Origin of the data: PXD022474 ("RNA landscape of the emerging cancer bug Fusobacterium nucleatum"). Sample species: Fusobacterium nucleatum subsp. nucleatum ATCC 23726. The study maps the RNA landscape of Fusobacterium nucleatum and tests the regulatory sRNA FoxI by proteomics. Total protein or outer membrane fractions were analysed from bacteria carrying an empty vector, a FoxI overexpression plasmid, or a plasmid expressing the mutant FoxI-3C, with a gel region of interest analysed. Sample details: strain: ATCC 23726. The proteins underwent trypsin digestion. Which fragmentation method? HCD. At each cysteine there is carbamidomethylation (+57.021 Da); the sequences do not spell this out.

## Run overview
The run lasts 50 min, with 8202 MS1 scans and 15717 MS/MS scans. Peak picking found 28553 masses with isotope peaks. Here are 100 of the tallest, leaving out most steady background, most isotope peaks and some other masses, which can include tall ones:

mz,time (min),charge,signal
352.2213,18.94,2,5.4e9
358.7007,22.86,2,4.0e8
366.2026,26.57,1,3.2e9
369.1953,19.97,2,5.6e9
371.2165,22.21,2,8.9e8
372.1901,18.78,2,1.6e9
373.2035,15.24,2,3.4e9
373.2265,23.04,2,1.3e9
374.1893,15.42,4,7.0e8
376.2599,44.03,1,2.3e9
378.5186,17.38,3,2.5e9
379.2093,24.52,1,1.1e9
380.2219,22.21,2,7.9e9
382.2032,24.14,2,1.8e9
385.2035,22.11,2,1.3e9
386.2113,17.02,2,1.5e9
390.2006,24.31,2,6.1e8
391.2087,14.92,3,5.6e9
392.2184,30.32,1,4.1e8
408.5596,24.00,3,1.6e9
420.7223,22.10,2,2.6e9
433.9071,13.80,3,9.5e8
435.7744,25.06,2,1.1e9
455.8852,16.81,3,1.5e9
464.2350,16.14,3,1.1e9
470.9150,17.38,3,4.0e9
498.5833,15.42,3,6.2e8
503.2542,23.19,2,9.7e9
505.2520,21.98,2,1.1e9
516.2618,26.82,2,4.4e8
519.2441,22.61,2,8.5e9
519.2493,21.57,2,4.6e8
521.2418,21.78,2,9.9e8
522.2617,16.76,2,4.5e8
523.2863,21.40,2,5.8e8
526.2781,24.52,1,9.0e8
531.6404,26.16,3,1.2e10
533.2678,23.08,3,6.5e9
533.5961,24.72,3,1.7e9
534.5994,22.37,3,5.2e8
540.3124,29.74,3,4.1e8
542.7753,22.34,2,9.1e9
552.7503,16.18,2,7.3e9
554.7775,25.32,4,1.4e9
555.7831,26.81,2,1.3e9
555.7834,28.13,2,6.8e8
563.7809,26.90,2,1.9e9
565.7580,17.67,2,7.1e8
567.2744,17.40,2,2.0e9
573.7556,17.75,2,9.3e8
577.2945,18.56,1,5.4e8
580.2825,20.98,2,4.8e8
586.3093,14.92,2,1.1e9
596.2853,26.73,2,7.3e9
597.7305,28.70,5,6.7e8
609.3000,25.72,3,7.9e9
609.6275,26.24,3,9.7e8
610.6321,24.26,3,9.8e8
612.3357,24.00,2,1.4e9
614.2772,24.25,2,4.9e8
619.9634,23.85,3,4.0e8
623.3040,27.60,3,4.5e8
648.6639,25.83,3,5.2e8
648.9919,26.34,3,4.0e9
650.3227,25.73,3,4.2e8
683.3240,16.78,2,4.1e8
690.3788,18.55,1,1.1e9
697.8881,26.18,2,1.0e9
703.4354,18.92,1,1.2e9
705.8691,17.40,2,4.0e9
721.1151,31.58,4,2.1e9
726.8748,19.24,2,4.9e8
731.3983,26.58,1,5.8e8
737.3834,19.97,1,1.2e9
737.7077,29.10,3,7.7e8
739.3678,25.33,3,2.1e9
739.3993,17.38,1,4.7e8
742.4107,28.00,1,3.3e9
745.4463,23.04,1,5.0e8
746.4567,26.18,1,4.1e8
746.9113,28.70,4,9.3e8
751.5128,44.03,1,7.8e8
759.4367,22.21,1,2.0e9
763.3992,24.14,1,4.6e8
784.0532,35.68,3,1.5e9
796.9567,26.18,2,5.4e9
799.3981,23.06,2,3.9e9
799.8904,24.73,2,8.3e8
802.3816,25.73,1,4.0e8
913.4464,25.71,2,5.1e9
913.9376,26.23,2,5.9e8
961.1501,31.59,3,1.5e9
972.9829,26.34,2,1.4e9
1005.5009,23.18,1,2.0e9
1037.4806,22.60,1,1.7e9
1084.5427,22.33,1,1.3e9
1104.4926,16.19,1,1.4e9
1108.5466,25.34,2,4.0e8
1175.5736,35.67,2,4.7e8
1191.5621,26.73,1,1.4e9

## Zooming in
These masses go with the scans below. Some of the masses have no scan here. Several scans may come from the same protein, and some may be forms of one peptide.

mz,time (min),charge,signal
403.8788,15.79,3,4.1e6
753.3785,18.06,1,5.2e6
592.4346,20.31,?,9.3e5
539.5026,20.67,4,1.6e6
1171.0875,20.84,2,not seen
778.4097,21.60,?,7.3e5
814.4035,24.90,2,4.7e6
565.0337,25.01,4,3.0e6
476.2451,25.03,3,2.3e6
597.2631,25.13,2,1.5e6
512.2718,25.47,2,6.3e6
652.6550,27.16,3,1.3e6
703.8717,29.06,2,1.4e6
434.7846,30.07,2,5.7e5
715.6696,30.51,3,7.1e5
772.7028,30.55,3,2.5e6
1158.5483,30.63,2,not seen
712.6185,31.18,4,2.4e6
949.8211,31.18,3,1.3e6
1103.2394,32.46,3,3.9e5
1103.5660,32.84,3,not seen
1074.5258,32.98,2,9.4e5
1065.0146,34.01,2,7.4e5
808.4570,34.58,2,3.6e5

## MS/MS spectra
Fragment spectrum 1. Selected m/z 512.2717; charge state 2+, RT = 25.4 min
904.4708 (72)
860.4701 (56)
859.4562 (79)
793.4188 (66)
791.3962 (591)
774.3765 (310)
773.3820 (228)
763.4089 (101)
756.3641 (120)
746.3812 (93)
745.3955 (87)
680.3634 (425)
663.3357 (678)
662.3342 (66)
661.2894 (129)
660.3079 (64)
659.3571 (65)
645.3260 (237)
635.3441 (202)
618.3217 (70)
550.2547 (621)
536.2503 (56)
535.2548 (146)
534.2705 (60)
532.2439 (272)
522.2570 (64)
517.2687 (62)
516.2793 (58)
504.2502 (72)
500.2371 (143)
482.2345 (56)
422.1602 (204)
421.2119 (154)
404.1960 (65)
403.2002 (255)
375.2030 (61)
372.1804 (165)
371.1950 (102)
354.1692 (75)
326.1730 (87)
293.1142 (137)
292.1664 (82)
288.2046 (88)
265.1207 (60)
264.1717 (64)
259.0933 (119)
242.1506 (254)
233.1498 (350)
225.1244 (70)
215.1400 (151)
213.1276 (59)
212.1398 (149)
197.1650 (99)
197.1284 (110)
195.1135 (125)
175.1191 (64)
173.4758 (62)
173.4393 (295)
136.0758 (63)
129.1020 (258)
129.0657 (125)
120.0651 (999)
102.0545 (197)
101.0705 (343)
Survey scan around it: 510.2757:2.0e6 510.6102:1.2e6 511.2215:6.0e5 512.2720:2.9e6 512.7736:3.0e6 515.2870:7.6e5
Peptide call: not identified

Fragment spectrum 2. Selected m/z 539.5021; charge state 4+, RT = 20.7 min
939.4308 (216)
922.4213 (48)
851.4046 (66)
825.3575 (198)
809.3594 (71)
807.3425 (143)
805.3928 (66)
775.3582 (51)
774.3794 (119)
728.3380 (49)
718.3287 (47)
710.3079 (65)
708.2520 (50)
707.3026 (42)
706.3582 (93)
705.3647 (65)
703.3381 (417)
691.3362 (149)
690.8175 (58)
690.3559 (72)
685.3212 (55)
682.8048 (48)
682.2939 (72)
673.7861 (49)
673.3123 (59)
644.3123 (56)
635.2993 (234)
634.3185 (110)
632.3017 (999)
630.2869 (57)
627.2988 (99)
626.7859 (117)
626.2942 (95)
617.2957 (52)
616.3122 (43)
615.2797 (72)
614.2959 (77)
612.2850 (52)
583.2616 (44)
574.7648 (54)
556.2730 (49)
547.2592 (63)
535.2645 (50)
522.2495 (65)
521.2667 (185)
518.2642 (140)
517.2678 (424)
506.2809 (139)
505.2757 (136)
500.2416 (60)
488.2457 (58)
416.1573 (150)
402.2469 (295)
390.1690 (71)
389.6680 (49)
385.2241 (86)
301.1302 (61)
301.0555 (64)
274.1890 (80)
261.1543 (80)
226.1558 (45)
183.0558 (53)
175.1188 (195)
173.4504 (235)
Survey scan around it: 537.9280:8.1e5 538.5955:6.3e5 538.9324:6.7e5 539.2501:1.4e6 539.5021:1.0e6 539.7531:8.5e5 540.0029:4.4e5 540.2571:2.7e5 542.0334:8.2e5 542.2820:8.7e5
Peptide call: not identified

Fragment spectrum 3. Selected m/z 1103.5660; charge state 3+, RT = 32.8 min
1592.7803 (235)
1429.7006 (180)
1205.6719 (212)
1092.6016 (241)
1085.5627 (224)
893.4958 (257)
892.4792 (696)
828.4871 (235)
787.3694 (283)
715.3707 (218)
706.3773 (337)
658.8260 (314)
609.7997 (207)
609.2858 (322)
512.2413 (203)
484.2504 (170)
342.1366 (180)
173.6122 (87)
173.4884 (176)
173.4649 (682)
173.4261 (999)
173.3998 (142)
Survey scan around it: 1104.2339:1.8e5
Peptide call: KREEEN[Deamidated]STLEVIYPEDGIISIPSTIM[Oxidation]TVK 80% / anything else 20%
Protein: ABC transporter, solute-binding protein (HMPREF0397_0121, D5RA86), if the peptide is right
Annotation:
mz,ion
609.2858,b10²⁺
658.8260,b11²⁺
715.3707,b12²⁺
787.3694,b6
828.4871,y8-CH4SO
892.4792,y8
1092.6016,y10
1205.6719,y11
1429.7006,b12
1592.7803,b13

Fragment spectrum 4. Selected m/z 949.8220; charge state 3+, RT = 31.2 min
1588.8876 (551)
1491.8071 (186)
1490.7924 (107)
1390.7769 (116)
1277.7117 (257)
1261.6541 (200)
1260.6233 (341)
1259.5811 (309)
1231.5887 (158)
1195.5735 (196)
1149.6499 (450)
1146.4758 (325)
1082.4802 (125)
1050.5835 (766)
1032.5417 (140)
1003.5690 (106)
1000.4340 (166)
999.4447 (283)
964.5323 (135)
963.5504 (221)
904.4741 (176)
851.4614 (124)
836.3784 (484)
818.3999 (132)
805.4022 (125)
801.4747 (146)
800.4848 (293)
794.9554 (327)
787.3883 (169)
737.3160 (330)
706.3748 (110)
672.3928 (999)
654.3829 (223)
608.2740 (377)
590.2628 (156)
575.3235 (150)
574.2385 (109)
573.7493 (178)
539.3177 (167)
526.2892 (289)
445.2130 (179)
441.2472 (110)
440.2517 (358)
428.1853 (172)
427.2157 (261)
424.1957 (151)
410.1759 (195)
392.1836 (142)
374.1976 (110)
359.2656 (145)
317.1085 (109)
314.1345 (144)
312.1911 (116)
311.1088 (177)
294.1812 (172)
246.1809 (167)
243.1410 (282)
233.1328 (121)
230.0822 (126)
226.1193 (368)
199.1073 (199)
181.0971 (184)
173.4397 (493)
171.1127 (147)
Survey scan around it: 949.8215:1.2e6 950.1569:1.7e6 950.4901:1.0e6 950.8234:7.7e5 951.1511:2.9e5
Peptide call: DSNKYEVYM[Oxidation]LPTLQVSYKPTDLVK 75% / anything else 25%
Annotation:
mz,ion
171.1127,int PT-CO
181.0971,int PT-H2O
199.1073,int PT
246.1809,y2
294.1812,int LPT-H2O
311.1088,int YM[Oxidation]
312.1911,int LPT
314.1345,int PTD
317.1085,b3
359.2656,y3
392.1836,int YEV
410.1759,b7-NH3²⁺
427.2157,int PTDL
428.1853,b4-NH3
440.2517,int PTLQ
526.2892,int PTDLV
539.3177,int PTLQV
573.7493,b9²⁺
575.3235,y10²⁺
590.2628,b5-H2O
608.2740,b5
654.3829,y6-H2O
672.3928,y6
737.3160,b6
794.9554,y14²⁺
800.4848,y7
836.3784,b7
963.5504,y8
999.4447,b8
1050.5835,y9
1082.4802,b9-CH4SO
1146.4758,b9
1149.6499,y10
1259.5811,b10
1277.7117,y11
1390.7769,y12
1588.8876,y14

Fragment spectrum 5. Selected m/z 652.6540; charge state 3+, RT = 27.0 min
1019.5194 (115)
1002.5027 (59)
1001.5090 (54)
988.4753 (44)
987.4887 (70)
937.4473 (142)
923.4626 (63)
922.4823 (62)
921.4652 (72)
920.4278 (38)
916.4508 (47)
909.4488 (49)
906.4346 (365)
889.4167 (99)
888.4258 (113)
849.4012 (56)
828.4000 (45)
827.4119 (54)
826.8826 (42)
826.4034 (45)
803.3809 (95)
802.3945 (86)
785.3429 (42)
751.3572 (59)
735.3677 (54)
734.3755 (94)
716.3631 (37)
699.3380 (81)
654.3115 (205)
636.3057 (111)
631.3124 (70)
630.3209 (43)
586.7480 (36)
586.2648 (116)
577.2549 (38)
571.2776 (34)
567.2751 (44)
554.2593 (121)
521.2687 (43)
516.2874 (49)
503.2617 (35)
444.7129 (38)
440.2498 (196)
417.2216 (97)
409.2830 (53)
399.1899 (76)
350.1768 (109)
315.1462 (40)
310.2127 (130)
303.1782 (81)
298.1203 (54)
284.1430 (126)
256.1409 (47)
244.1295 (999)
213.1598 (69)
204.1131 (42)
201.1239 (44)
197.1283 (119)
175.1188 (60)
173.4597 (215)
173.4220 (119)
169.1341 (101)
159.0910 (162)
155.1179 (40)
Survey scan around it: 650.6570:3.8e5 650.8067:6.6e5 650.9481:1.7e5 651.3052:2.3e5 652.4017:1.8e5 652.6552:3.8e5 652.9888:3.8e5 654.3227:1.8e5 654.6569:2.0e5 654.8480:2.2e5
Peptide call: not identified

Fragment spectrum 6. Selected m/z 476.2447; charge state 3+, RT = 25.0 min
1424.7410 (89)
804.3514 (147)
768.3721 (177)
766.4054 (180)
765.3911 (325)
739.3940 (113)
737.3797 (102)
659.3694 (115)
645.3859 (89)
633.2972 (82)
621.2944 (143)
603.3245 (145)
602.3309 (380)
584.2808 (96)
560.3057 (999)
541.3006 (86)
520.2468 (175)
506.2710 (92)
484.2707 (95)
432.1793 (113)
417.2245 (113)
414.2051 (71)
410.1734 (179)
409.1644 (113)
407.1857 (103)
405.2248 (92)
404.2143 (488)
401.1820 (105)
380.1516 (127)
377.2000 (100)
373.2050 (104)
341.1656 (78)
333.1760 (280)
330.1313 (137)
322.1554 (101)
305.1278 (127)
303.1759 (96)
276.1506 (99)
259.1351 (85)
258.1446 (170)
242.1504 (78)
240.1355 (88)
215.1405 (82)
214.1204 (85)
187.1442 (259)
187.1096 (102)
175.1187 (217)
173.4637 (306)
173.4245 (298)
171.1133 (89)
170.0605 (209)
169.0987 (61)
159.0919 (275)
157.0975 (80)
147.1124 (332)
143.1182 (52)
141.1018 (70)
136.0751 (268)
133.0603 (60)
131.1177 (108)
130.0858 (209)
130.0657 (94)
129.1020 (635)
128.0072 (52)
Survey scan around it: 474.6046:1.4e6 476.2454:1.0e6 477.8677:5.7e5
Peptide call: YKDVDFVGVAGEK 99%
Protein: Lipid-A-disaccharide synthase (lpxB, D5RAK6)
Annotation:
mz,ion
129.1020,y1-H2O
130.0657,y2-NH3²⁺
130.0858,y1-NH3
136.0751,Y immonium
147.1124,y1
258.1446,y2-H2O
276.1506,y2
330.1313,int DVD
333.1760,y3
404.2143,y4
407.1857,b3
506.2710,b4
560.3057,y6
621.2944,b5
659.3694,y7

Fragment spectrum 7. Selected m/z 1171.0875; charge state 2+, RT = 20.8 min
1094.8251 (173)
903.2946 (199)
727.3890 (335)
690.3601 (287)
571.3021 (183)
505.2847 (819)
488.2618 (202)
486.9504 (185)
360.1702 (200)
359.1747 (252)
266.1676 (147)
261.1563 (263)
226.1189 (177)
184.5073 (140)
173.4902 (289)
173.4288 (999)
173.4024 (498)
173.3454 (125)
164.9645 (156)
Peptide call: no peptide assigned

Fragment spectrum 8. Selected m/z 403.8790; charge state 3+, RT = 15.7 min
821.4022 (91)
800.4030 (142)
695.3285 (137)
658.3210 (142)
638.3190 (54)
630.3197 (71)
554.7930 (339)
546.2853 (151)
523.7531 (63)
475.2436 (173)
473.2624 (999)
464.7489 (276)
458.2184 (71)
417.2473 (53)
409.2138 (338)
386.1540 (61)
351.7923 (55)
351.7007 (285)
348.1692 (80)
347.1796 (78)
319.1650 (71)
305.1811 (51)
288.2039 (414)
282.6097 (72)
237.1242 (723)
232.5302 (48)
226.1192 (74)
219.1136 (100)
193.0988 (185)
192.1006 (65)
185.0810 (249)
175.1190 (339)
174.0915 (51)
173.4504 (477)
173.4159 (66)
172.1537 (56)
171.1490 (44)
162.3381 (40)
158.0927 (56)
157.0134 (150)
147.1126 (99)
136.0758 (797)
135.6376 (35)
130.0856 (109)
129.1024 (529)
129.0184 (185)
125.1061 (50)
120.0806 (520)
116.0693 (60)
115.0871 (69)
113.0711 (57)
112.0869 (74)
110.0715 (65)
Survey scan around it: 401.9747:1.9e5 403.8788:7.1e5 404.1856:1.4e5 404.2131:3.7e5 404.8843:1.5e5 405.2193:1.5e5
Peptide call: TYKDREELR 99%
Protein: ABC transporter, solute-binding protein (HMPREF0397_0121, D5RA86)
Annotation:
mz,ion
112.0869,R-NH3 immonium
136.0758,Y immonium
158.0927,y1-NH3
175.1190,y1
237.1242,a2
288.2039,y2
351.7007,y5²⁺
409.2138,y6²⁺
417.2473,y3
464.7489,y7-NH3²⁺
473.2624,y7²⁺
546.2853,y4
554.7930,y8²⁺
800.4030,y6-NH3

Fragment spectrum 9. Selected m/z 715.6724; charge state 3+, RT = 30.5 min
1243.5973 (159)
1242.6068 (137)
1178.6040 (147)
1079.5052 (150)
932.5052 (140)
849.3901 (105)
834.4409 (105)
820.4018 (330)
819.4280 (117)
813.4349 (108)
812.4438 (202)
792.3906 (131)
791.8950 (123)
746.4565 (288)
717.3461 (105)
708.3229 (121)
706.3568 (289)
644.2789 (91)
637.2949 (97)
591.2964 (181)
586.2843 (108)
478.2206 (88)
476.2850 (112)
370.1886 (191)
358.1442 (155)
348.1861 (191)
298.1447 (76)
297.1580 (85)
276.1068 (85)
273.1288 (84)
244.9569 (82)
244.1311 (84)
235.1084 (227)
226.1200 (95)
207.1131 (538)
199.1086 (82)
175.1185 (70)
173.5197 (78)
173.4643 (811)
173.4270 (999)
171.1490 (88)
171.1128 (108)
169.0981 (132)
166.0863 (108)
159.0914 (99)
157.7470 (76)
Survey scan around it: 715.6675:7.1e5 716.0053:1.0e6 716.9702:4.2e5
Peptide call: YADGVGPGWYM[Oxidation]LIDDKNSK 90%
Protein: glycerophosphodiester phosphodiesterase (glpQ, D5REY0)
Annotation:
mz,ion
159.0914,W immonium
166.0863,y3-NH3²⁺
207.1131,a2
235.1084,b2
348.1861,y3
476.2850,y4
791.8950,y13²⁺
792.3906,y13²⁺+i
819.4280,y7
820.4018,y14²⁺
932.5052,y8
1178.6040,y10-CH4SO
1242.6068,y10

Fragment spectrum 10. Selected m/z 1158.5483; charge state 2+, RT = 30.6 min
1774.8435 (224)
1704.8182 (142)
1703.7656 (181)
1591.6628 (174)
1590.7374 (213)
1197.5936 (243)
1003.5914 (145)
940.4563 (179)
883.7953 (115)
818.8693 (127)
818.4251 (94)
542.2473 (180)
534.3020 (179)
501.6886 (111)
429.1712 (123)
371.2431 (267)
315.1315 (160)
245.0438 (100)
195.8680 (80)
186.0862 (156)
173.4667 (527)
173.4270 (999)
Peptide call: NAENLALDYDKEGYWYPVR 99%
Protein: ABC transporter, solute-binding protein (HMPREF0397_0121, D5RA86)
Annotation:
mz,ion
186.0862,b2
315.1315,b3
371.2431,y3
429.1712,b4
534.3020,y4
542.2473,b5
940.4563,y7
1197.5936,y9
1590.7374,y12
1774.8435,y14

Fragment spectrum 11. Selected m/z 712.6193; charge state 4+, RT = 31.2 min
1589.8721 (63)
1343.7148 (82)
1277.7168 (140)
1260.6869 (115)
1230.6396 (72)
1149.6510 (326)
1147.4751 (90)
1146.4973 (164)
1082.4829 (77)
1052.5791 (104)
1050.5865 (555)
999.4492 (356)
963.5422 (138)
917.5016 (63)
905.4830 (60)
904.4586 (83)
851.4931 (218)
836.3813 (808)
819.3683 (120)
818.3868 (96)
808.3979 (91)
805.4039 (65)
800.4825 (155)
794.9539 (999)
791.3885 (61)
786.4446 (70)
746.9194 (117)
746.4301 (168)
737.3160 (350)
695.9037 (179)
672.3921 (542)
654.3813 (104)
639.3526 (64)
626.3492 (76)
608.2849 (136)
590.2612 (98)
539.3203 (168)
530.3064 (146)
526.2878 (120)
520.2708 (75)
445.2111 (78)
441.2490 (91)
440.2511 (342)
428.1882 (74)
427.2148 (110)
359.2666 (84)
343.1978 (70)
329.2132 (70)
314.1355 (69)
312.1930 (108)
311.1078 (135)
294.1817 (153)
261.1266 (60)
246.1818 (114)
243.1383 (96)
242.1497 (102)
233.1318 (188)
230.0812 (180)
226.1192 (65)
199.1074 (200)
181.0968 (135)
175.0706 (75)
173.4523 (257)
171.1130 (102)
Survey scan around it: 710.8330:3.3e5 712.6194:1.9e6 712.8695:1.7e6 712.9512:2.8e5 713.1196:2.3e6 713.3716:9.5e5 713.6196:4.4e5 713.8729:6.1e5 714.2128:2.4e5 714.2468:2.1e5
Peptide call: DSNKYEVYM[Oxidation]LPTLQVSYKPTDLVK 75% / anything else 25%
Annotation:
mz,ion
171.1130,int PT-CO
175.0706,a2
181.0968,int PT-H2O
199.1074,int PT
233.1318,int M[Oxidation]L-CO
242.1497,int LQ
246.1818,y2
261.1266,int M[Oxidation]L
294.1817,int LPT-H2O
311.1078,int YM[Oxidation]
312.1930,int LPT
314.1355,int PTD
343.1978,int TLQ
359.2666,y3
440.2511,int PTLQ
445.2111,b4
526.2878,int PTDLV
530.3064,y14³⁺
539.3203,int PTLQV
590.2612,b5-H2O
626.3492,int PTLQVS
639.3526,y11²⁺
654.3813,y6-H2O
672.3921,y6
695.9037,y12²⁺
737.3160,b6
746.4301,y13²⁺
786.4446,y14-NH3²⁺
794.9539,y14²⁺
800.4825,y7
819.3683,b7-NH3
836.3813,b7
851.4931,y15²⁺
963.5422,y8
999.4492,b8
1050.5865,y9
1082.4829,b9-CH4SO
1146.4973,b9
1149.6510,y10
1260.6869,y11-NH3
1277.7168,y11

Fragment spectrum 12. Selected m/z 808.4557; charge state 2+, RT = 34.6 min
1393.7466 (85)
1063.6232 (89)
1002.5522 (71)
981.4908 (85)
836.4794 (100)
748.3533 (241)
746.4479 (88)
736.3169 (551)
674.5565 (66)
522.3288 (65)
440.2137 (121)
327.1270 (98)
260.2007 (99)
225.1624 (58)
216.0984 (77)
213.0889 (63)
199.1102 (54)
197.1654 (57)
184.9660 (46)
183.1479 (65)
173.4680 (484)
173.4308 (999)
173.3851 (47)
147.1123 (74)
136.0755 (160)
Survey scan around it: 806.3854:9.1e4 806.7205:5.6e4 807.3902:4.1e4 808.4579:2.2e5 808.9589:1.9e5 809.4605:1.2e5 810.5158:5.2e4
Peptide call: LPDNLNISNLYVLK 99%
Protein: Tetraacyldisaccharide 4'-kinase (lpxK, D5RCG7)
Annotation:
mz,ion
136.0755,Y immonium
147.1123,y1
183.1479,a2
260.2007,y2
327.1270,int PDN
440.2137,b4
522.3288,y4
836.4794,y7
981.4908,b9
1063.6232,y9

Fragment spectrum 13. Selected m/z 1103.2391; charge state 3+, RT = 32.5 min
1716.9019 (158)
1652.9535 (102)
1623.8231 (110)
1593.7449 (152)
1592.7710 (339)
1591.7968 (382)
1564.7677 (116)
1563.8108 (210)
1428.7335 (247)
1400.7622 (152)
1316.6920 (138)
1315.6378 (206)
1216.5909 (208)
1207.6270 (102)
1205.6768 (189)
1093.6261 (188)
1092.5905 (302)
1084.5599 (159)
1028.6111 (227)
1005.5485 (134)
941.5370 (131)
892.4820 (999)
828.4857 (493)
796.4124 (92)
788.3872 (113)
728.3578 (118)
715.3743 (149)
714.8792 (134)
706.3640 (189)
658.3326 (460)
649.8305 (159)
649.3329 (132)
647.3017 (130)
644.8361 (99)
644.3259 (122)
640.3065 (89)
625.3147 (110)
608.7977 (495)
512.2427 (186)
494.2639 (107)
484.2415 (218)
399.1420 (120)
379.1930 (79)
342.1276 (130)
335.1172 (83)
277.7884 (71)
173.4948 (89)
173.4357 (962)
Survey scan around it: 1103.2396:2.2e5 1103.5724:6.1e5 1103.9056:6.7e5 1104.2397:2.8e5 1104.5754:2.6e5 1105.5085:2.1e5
Peptide call: KREEENSTLEVIYPEDGIISIPSTIM[Oxidation]TVK 90%
Protein: ABC transporter, solute-binding protein (HMPREF0397_0121, D5RA86)
Annotation:
mz,ion
342.1276,int PED
494.2639,y4
608.7977,b10²⁺
625.3147,int PEDGII
649.3329,b11-H2O²⁺
649.8305,b11-H2O²⁺+i
658.3326,b11²⁺
706.3640,b12-NH3²⁺
714.8792,b12²⁺
715.3743,b12²⁺+i
796.4124,b13²⁺
828.4857,y8-CH4SO
892.4820,y8
1005.5485,y9
1092.5905,y10
1205.6768,y11
1216.5909,b10
1315.6378,b11
1428.7335,b12
1563.8108,a13
1591.7968,b13
1716.9019,y16

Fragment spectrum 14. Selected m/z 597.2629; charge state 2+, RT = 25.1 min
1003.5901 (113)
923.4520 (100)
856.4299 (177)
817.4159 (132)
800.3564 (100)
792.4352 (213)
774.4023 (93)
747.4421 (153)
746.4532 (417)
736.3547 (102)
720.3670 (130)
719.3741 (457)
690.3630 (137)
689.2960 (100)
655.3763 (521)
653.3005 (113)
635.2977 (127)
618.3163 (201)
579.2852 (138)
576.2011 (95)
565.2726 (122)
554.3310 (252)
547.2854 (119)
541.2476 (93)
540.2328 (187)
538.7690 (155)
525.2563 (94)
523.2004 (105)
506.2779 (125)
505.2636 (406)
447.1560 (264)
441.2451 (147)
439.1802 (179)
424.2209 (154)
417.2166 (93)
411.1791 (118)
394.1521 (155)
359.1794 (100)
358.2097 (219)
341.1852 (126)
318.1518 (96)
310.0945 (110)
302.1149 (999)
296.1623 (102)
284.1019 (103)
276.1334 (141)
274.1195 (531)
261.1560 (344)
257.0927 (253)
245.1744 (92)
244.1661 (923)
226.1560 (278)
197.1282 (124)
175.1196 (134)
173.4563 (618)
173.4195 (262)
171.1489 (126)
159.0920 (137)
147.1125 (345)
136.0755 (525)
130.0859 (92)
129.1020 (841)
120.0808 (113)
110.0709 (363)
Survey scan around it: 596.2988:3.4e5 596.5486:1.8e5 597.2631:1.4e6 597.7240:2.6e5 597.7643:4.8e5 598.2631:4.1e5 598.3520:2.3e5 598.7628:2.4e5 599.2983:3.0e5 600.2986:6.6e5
Peptide call: not identified

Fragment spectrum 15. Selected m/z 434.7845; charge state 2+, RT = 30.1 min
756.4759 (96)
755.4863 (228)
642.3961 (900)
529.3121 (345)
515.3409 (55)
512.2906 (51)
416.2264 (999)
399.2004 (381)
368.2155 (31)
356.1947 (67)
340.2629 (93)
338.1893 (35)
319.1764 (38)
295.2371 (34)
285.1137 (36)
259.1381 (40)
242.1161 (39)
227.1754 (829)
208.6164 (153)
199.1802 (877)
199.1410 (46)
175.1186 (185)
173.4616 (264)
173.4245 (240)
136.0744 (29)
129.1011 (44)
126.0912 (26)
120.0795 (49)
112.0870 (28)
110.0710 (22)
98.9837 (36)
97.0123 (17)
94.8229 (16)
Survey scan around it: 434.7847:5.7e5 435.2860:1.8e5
Peptide call: ILLLPGSR 99%
Protein: Lipid-A-disaccharide synthase (lpxB, D5RAK6)
Annotation:
mz,ion
112.0870,R-NH3 immonium
175.1186,y1
199.1802,a2
208.6164,y4²⁺
227.1754,b2
242.1161,int PGS
319.1764,y3
340.2629,b3
399.2004,y4-NH3
416.2264,y4
512.2906,y5-NH3
529.3121,y5
642.3961,y6
755.4863,y7

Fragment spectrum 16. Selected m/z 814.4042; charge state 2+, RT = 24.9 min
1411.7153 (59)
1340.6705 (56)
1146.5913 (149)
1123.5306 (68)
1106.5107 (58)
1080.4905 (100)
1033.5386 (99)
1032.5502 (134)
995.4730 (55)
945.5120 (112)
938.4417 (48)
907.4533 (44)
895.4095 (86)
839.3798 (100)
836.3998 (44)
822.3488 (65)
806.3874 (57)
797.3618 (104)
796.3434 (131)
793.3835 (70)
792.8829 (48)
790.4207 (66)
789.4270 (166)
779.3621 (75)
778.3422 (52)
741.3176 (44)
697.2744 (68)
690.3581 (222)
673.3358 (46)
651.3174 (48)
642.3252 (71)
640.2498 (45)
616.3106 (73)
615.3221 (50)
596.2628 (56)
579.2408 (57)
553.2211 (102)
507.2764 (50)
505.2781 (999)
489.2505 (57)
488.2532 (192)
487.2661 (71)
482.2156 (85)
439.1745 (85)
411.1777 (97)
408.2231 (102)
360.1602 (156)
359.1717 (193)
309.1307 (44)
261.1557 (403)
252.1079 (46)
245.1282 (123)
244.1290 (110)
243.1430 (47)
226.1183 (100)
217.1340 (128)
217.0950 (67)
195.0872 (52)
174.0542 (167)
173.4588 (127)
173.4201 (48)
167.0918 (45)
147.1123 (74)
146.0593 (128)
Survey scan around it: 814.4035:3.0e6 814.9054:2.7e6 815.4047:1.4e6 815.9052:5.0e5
Peptide call: WASHNSGVVGQPFNK 75% / anything else 25%
Annotation:
mz,ion
147.1123,y1
217.1340,int PF-CO
226.1183,int QP
244.1290,y2-NH3
245.1282,int PF
252.1079,int HN
261.1557,y2
359.1717,int PFN
408.2231,y3
482.2156,b4
487.2661,y4-H2O
488.2532,y4-NH3
505.2781,y4
596.2628,b5
616.3106,y5-NH3
642.3252,y12²⁺
673.3358,y6-NH3
690.3581,y6
789.4270,y7
822.3488,b8-NH3
839.3798,b8
938.4417,b9
945.5120,y9
995.4730,b10
1032.5502,y10
1106.5107,b11-NH3
1123.5306,b11
1146.5913,y11

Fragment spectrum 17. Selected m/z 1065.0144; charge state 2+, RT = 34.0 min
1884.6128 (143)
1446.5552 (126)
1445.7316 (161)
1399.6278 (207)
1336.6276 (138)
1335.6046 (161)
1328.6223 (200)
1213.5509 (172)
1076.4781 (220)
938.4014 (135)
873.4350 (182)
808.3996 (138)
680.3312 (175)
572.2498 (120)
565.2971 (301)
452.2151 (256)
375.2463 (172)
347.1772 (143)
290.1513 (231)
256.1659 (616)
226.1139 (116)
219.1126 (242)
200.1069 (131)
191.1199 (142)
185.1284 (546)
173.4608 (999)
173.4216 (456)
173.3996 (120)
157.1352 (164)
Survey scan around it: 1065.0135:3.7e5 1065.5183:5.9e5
Peptide call: ALAFAQQADYLEQDLAM[Oxidation]SK 90%
Protein: glycerophosphodiester phosphodiesterase (glpQ, D5REY0)
Annotation:
mz,ion
157.1352,a2
185.1284,b2
256.1659,b3
290.1513,int AFA
452.2151,y4
565.2971,y5
680.3312,y6
808.3996,y7
873.4350,y8-CH4SO
1328.6223,y11
1399.6278,y12

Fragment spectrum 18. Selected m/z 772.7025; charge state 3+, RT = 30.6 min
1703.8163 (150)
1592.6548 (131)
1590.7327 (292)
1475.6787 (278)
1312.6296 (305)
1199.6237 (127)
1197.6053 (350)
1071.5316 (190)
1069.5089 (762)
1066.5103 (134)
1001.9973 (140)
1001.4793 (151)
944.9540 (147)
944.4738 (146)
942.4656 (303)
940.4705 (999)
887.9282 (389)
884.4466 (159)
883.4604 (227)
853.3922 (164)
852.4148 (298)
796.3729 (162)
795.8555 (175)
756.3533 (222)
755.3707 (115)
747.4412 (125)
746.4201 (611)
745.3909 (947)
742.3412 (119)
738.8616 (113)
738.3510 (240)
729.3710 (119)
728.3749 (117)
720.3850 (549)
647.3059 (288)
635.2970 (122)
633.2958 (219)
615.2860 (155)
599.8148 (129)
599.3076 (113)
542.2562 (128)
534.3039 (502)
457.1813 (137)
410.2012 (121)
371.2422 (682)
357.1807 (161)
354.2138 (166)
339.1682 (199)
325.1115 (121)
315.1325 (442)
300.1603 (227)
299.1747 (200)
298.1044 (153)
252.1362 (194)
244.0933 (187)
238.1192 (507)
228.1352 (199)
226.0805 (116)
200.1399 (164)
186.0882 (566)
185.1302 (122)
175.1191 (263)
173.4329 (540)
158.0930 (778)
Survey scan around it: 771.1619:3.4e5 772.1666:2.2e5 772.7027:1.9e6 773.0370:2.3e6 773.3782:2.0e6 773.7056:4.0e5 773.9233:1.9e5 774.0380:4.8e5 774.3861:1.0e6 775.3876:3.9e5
Same neutral mass as scan 10, at another charge and at about the same time. The peaks in common include that scan's b2, b3, b5, y3, y4, y7, y9 and y12.
Peptide call: NAENLALDYDKEGYWYPVR 99%
Protein: ABC transporter, solute-binding protein (HMPREF0397_0121, D5RA86)
Annotation:
mz,ion
158.0930,a2
175.1191,y1
185.1302,int LA
186.0882,b2
200.1399,int NL-CO
226.0805,int EN-H2O
228.1352,int NL
244.0933,int EN
298.1044,b3-NH3
299.1747,int NLA
315.1325,b3
339.1682,int ENL-H2O
354.2138,y3-NH3
357.1807,int ENL
371.2422,y3
534.3039,y4
542.2562,b5
599.3076,y9²⁺
599.8148,y9²⁺+i
615.2860,b11-H2O²⁺
720.3850,y5
738.3510,y11²⁺
795.8555,y12²⁺
852.4148,y13²⁺
883.4604,y6
887.9282,y14²⁺
940.4705,y7
944.4738,y15²⁺
1001.4793,y16²⁺
1069.5089,y8
1197.6053,y9
1312.6296,y10
1475.6787,y11
1590.7327,y12
1703.8163,y13

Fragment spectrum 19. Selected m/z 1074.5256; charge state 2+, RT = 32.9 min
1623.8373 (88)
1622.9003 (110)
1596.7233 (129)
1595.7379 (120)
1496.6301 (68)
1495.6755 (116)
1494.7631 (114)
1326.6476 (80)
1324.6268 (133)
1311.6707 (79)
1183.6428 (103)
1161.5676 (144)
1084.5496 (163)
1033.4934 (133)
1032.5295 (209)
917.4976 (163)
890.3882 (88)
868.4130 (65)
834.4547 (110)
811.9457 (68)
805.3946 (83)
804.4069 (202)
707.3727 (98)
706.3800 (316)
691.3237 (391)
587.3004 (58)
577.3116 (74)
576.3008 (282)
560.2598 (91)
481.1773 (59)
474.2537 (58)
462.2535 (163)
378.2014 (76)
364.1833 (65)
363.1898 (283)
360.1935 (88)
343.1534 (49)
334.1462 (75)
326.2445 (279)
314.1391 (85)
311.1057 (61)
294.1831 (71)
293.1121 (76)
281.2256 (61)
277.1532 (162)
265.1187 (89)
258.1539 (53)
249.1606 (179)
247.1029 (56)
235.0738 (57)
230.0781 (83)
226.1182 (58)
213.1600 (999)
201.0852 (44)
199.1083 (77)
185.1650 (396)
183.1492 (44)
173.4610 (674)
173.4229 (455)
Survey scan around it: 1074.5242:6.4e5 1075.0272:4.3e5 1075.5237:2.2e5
Peptide call: IVIYTSM[Oxidation]YEDIIDNVSEK 99%
Protein: ABC transporter, solute-binding protein (HMPREF0397_0121, D5RA86)
Annotation:
mz,ion
185.1650,a2
213.1600,b2
230.0781,int DN
235.0738,int SM[Oxidation]
249.1606,int IY-CO
265.1187,int YT
277.1532,int IY
293.1121,int YE
311.1057,int M[Oxidation]Y
326.2445,b3
360.1935,int IYT-H2O
363.1898,y3
378.2014,int IYT
462.2535,y4
576.3008,y5
691.3237,y6
804.4069,y7
917.4976,y8
1032.5295,y9
1161.5676,y10
1324.6268,y11
1326.6476,b11-H2O
1595.7379,y14-CH4SO

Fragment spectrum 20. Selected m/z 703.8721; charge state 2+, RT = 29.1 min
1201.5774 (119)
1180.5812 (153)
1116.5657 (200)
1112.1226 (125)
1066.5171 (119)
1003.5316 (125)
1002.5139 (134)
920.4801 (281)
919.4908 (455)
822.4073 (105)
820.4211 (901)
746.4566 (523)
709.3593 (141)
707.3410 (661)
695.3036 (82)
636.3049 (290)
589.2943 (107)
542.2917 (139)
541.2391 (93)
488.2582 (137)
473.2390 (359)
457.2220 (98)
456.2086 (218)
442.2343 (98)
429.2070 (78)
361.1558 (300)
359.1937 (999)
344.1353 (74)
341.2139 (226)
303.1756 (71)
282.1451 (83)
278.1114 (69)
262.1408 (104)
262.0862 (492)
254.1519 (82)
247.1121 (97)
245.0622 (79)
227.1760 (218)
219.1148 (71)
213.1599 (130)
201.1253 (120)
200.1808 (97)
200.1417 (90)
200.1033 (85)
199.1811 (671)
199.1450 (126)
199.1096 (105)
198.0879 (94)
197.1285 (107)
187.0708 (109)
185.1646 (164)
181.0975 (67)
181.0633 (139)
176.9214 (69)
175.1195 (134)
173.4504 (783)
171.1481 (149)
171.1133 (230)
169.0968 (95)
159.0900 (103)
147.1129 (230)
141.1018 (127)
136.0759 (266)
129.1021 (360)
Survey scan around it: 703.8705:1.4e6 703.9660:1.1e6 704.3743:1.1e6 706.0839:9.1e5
Peptide call: LLNM[Oxidation]VLAYNPDK 99%
Protein: ABC transporter, solute-binding protein (HMPREF0397_0121, D5RA86)
Annotation:
mz,ion
129.1021,y1-H2O
136.0759,Y immonium
147.1129,y1
185.1646,int VL-CO
199.1811,a2
213.1599,int VL
219.1148,int M[Oxidation]V-CO
227.1760,b2
247.1121,int M[Oxidation]V
262.0862,int NM[Oxidation]
262.1408,y2
341.2139,b3
359.1937,y3
361.1558,int NM[Oxidation]V
456.2086,y4-NH3
473.2390,y4
488.2582,b4
636.3049,y5
707.3410,y6
820.4211,y7
919.4908,y8
1066.5171,y9
1116.5657,y10-CH4SO
1180.5812,y10

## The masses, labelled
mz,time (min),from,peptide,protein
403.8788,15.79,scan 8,TYKDREELR,"ABC transporter, solute-binding protein (D5RA86)"
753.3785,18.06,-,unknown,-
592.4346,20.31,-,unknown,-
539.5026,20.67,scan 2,unknown,-
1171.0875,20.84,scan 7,unknown,-
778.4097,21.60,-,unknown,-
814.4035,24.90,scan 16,WASHNSGVVGQPFNK (uncertain),-
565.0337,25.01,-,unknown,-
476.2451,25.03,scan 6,YKDVDFVGVAGEK,lpxB
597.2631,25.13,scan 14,unknown,-
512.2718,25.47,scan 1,unknown,-
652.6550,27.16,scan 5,unknown,-
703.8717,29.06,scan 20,LLNM[Oxidation]VLAYNPDK,"ABC transporter, solute-binding protein (D5RA86)"
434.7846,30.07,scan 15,ILLLPGSR,lpxB
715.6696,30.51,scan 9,YADGVGPGWYM[Oxidation]LIDDKNSK,glpQ
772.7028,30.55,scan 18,NAENLALDYDKEGYWYPVR,"ABC transporter, solute-binding protein (D5RA86)"
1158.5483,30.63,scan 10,NAENLALDYDKEGYWYPVR,"ABC transporter, solute-binding protein (D5RA86)"
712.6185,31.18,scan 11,DSNKYEVYM[Oxidation]LPTLQVSYKPTDLVK (uncertain),-
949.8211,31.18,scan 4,DSNKYEVYM[Oxidation]LPTLQVSYKPTDLVK (uncertain),-
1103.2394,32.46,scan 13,KREEENSTLEVIYPEDGIISIPSTIM[Oxidation]TVK,"ABC transporter, solute-binding protein (D5RA86)"
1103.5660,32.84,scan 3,KREEEN[Deamidated]STLEVIYPEDGIISIPSTIM[Oxidation]TVK (uncertain),"ABC transporter, solute-binding protein (D5RA86), if the peptide is right"
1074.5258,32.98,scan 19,IVIYTSM[Oxidation]YEDIIDNVSEK,"ABC transporter, solute-binding protein (D5RA86)"
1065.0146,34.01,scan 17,ALAFAQQADYLEQDLAM[Oxidation]SK,glpQ
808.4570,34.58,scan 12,LPDNLNISNLYVLK,lpxK

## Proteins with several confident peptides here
- Scans 6 and 15: 2 peptides of Lipid-A-disaccharide synthase (lpxB, D5RAK6). These scans cover residues 27-39 and 177-184 of its 356 residues.
- Scans 8, 10, 13, 18, 19 and 20: 5 peptides of ABC transporter, solute-binding protein (HMPREF0397_0121, D5RA86). These scans cover residues 43-60, 122-152, 240-268 and 333-341 of its 352 residues. Scan 3 may belong here too.
- Scans 9 and 17: 2 peptides of glycerophosphodiester phosphodiesterase (glpQ, D5REY0). These scans cover residues 46-64 and 267-285 of its 357 residues.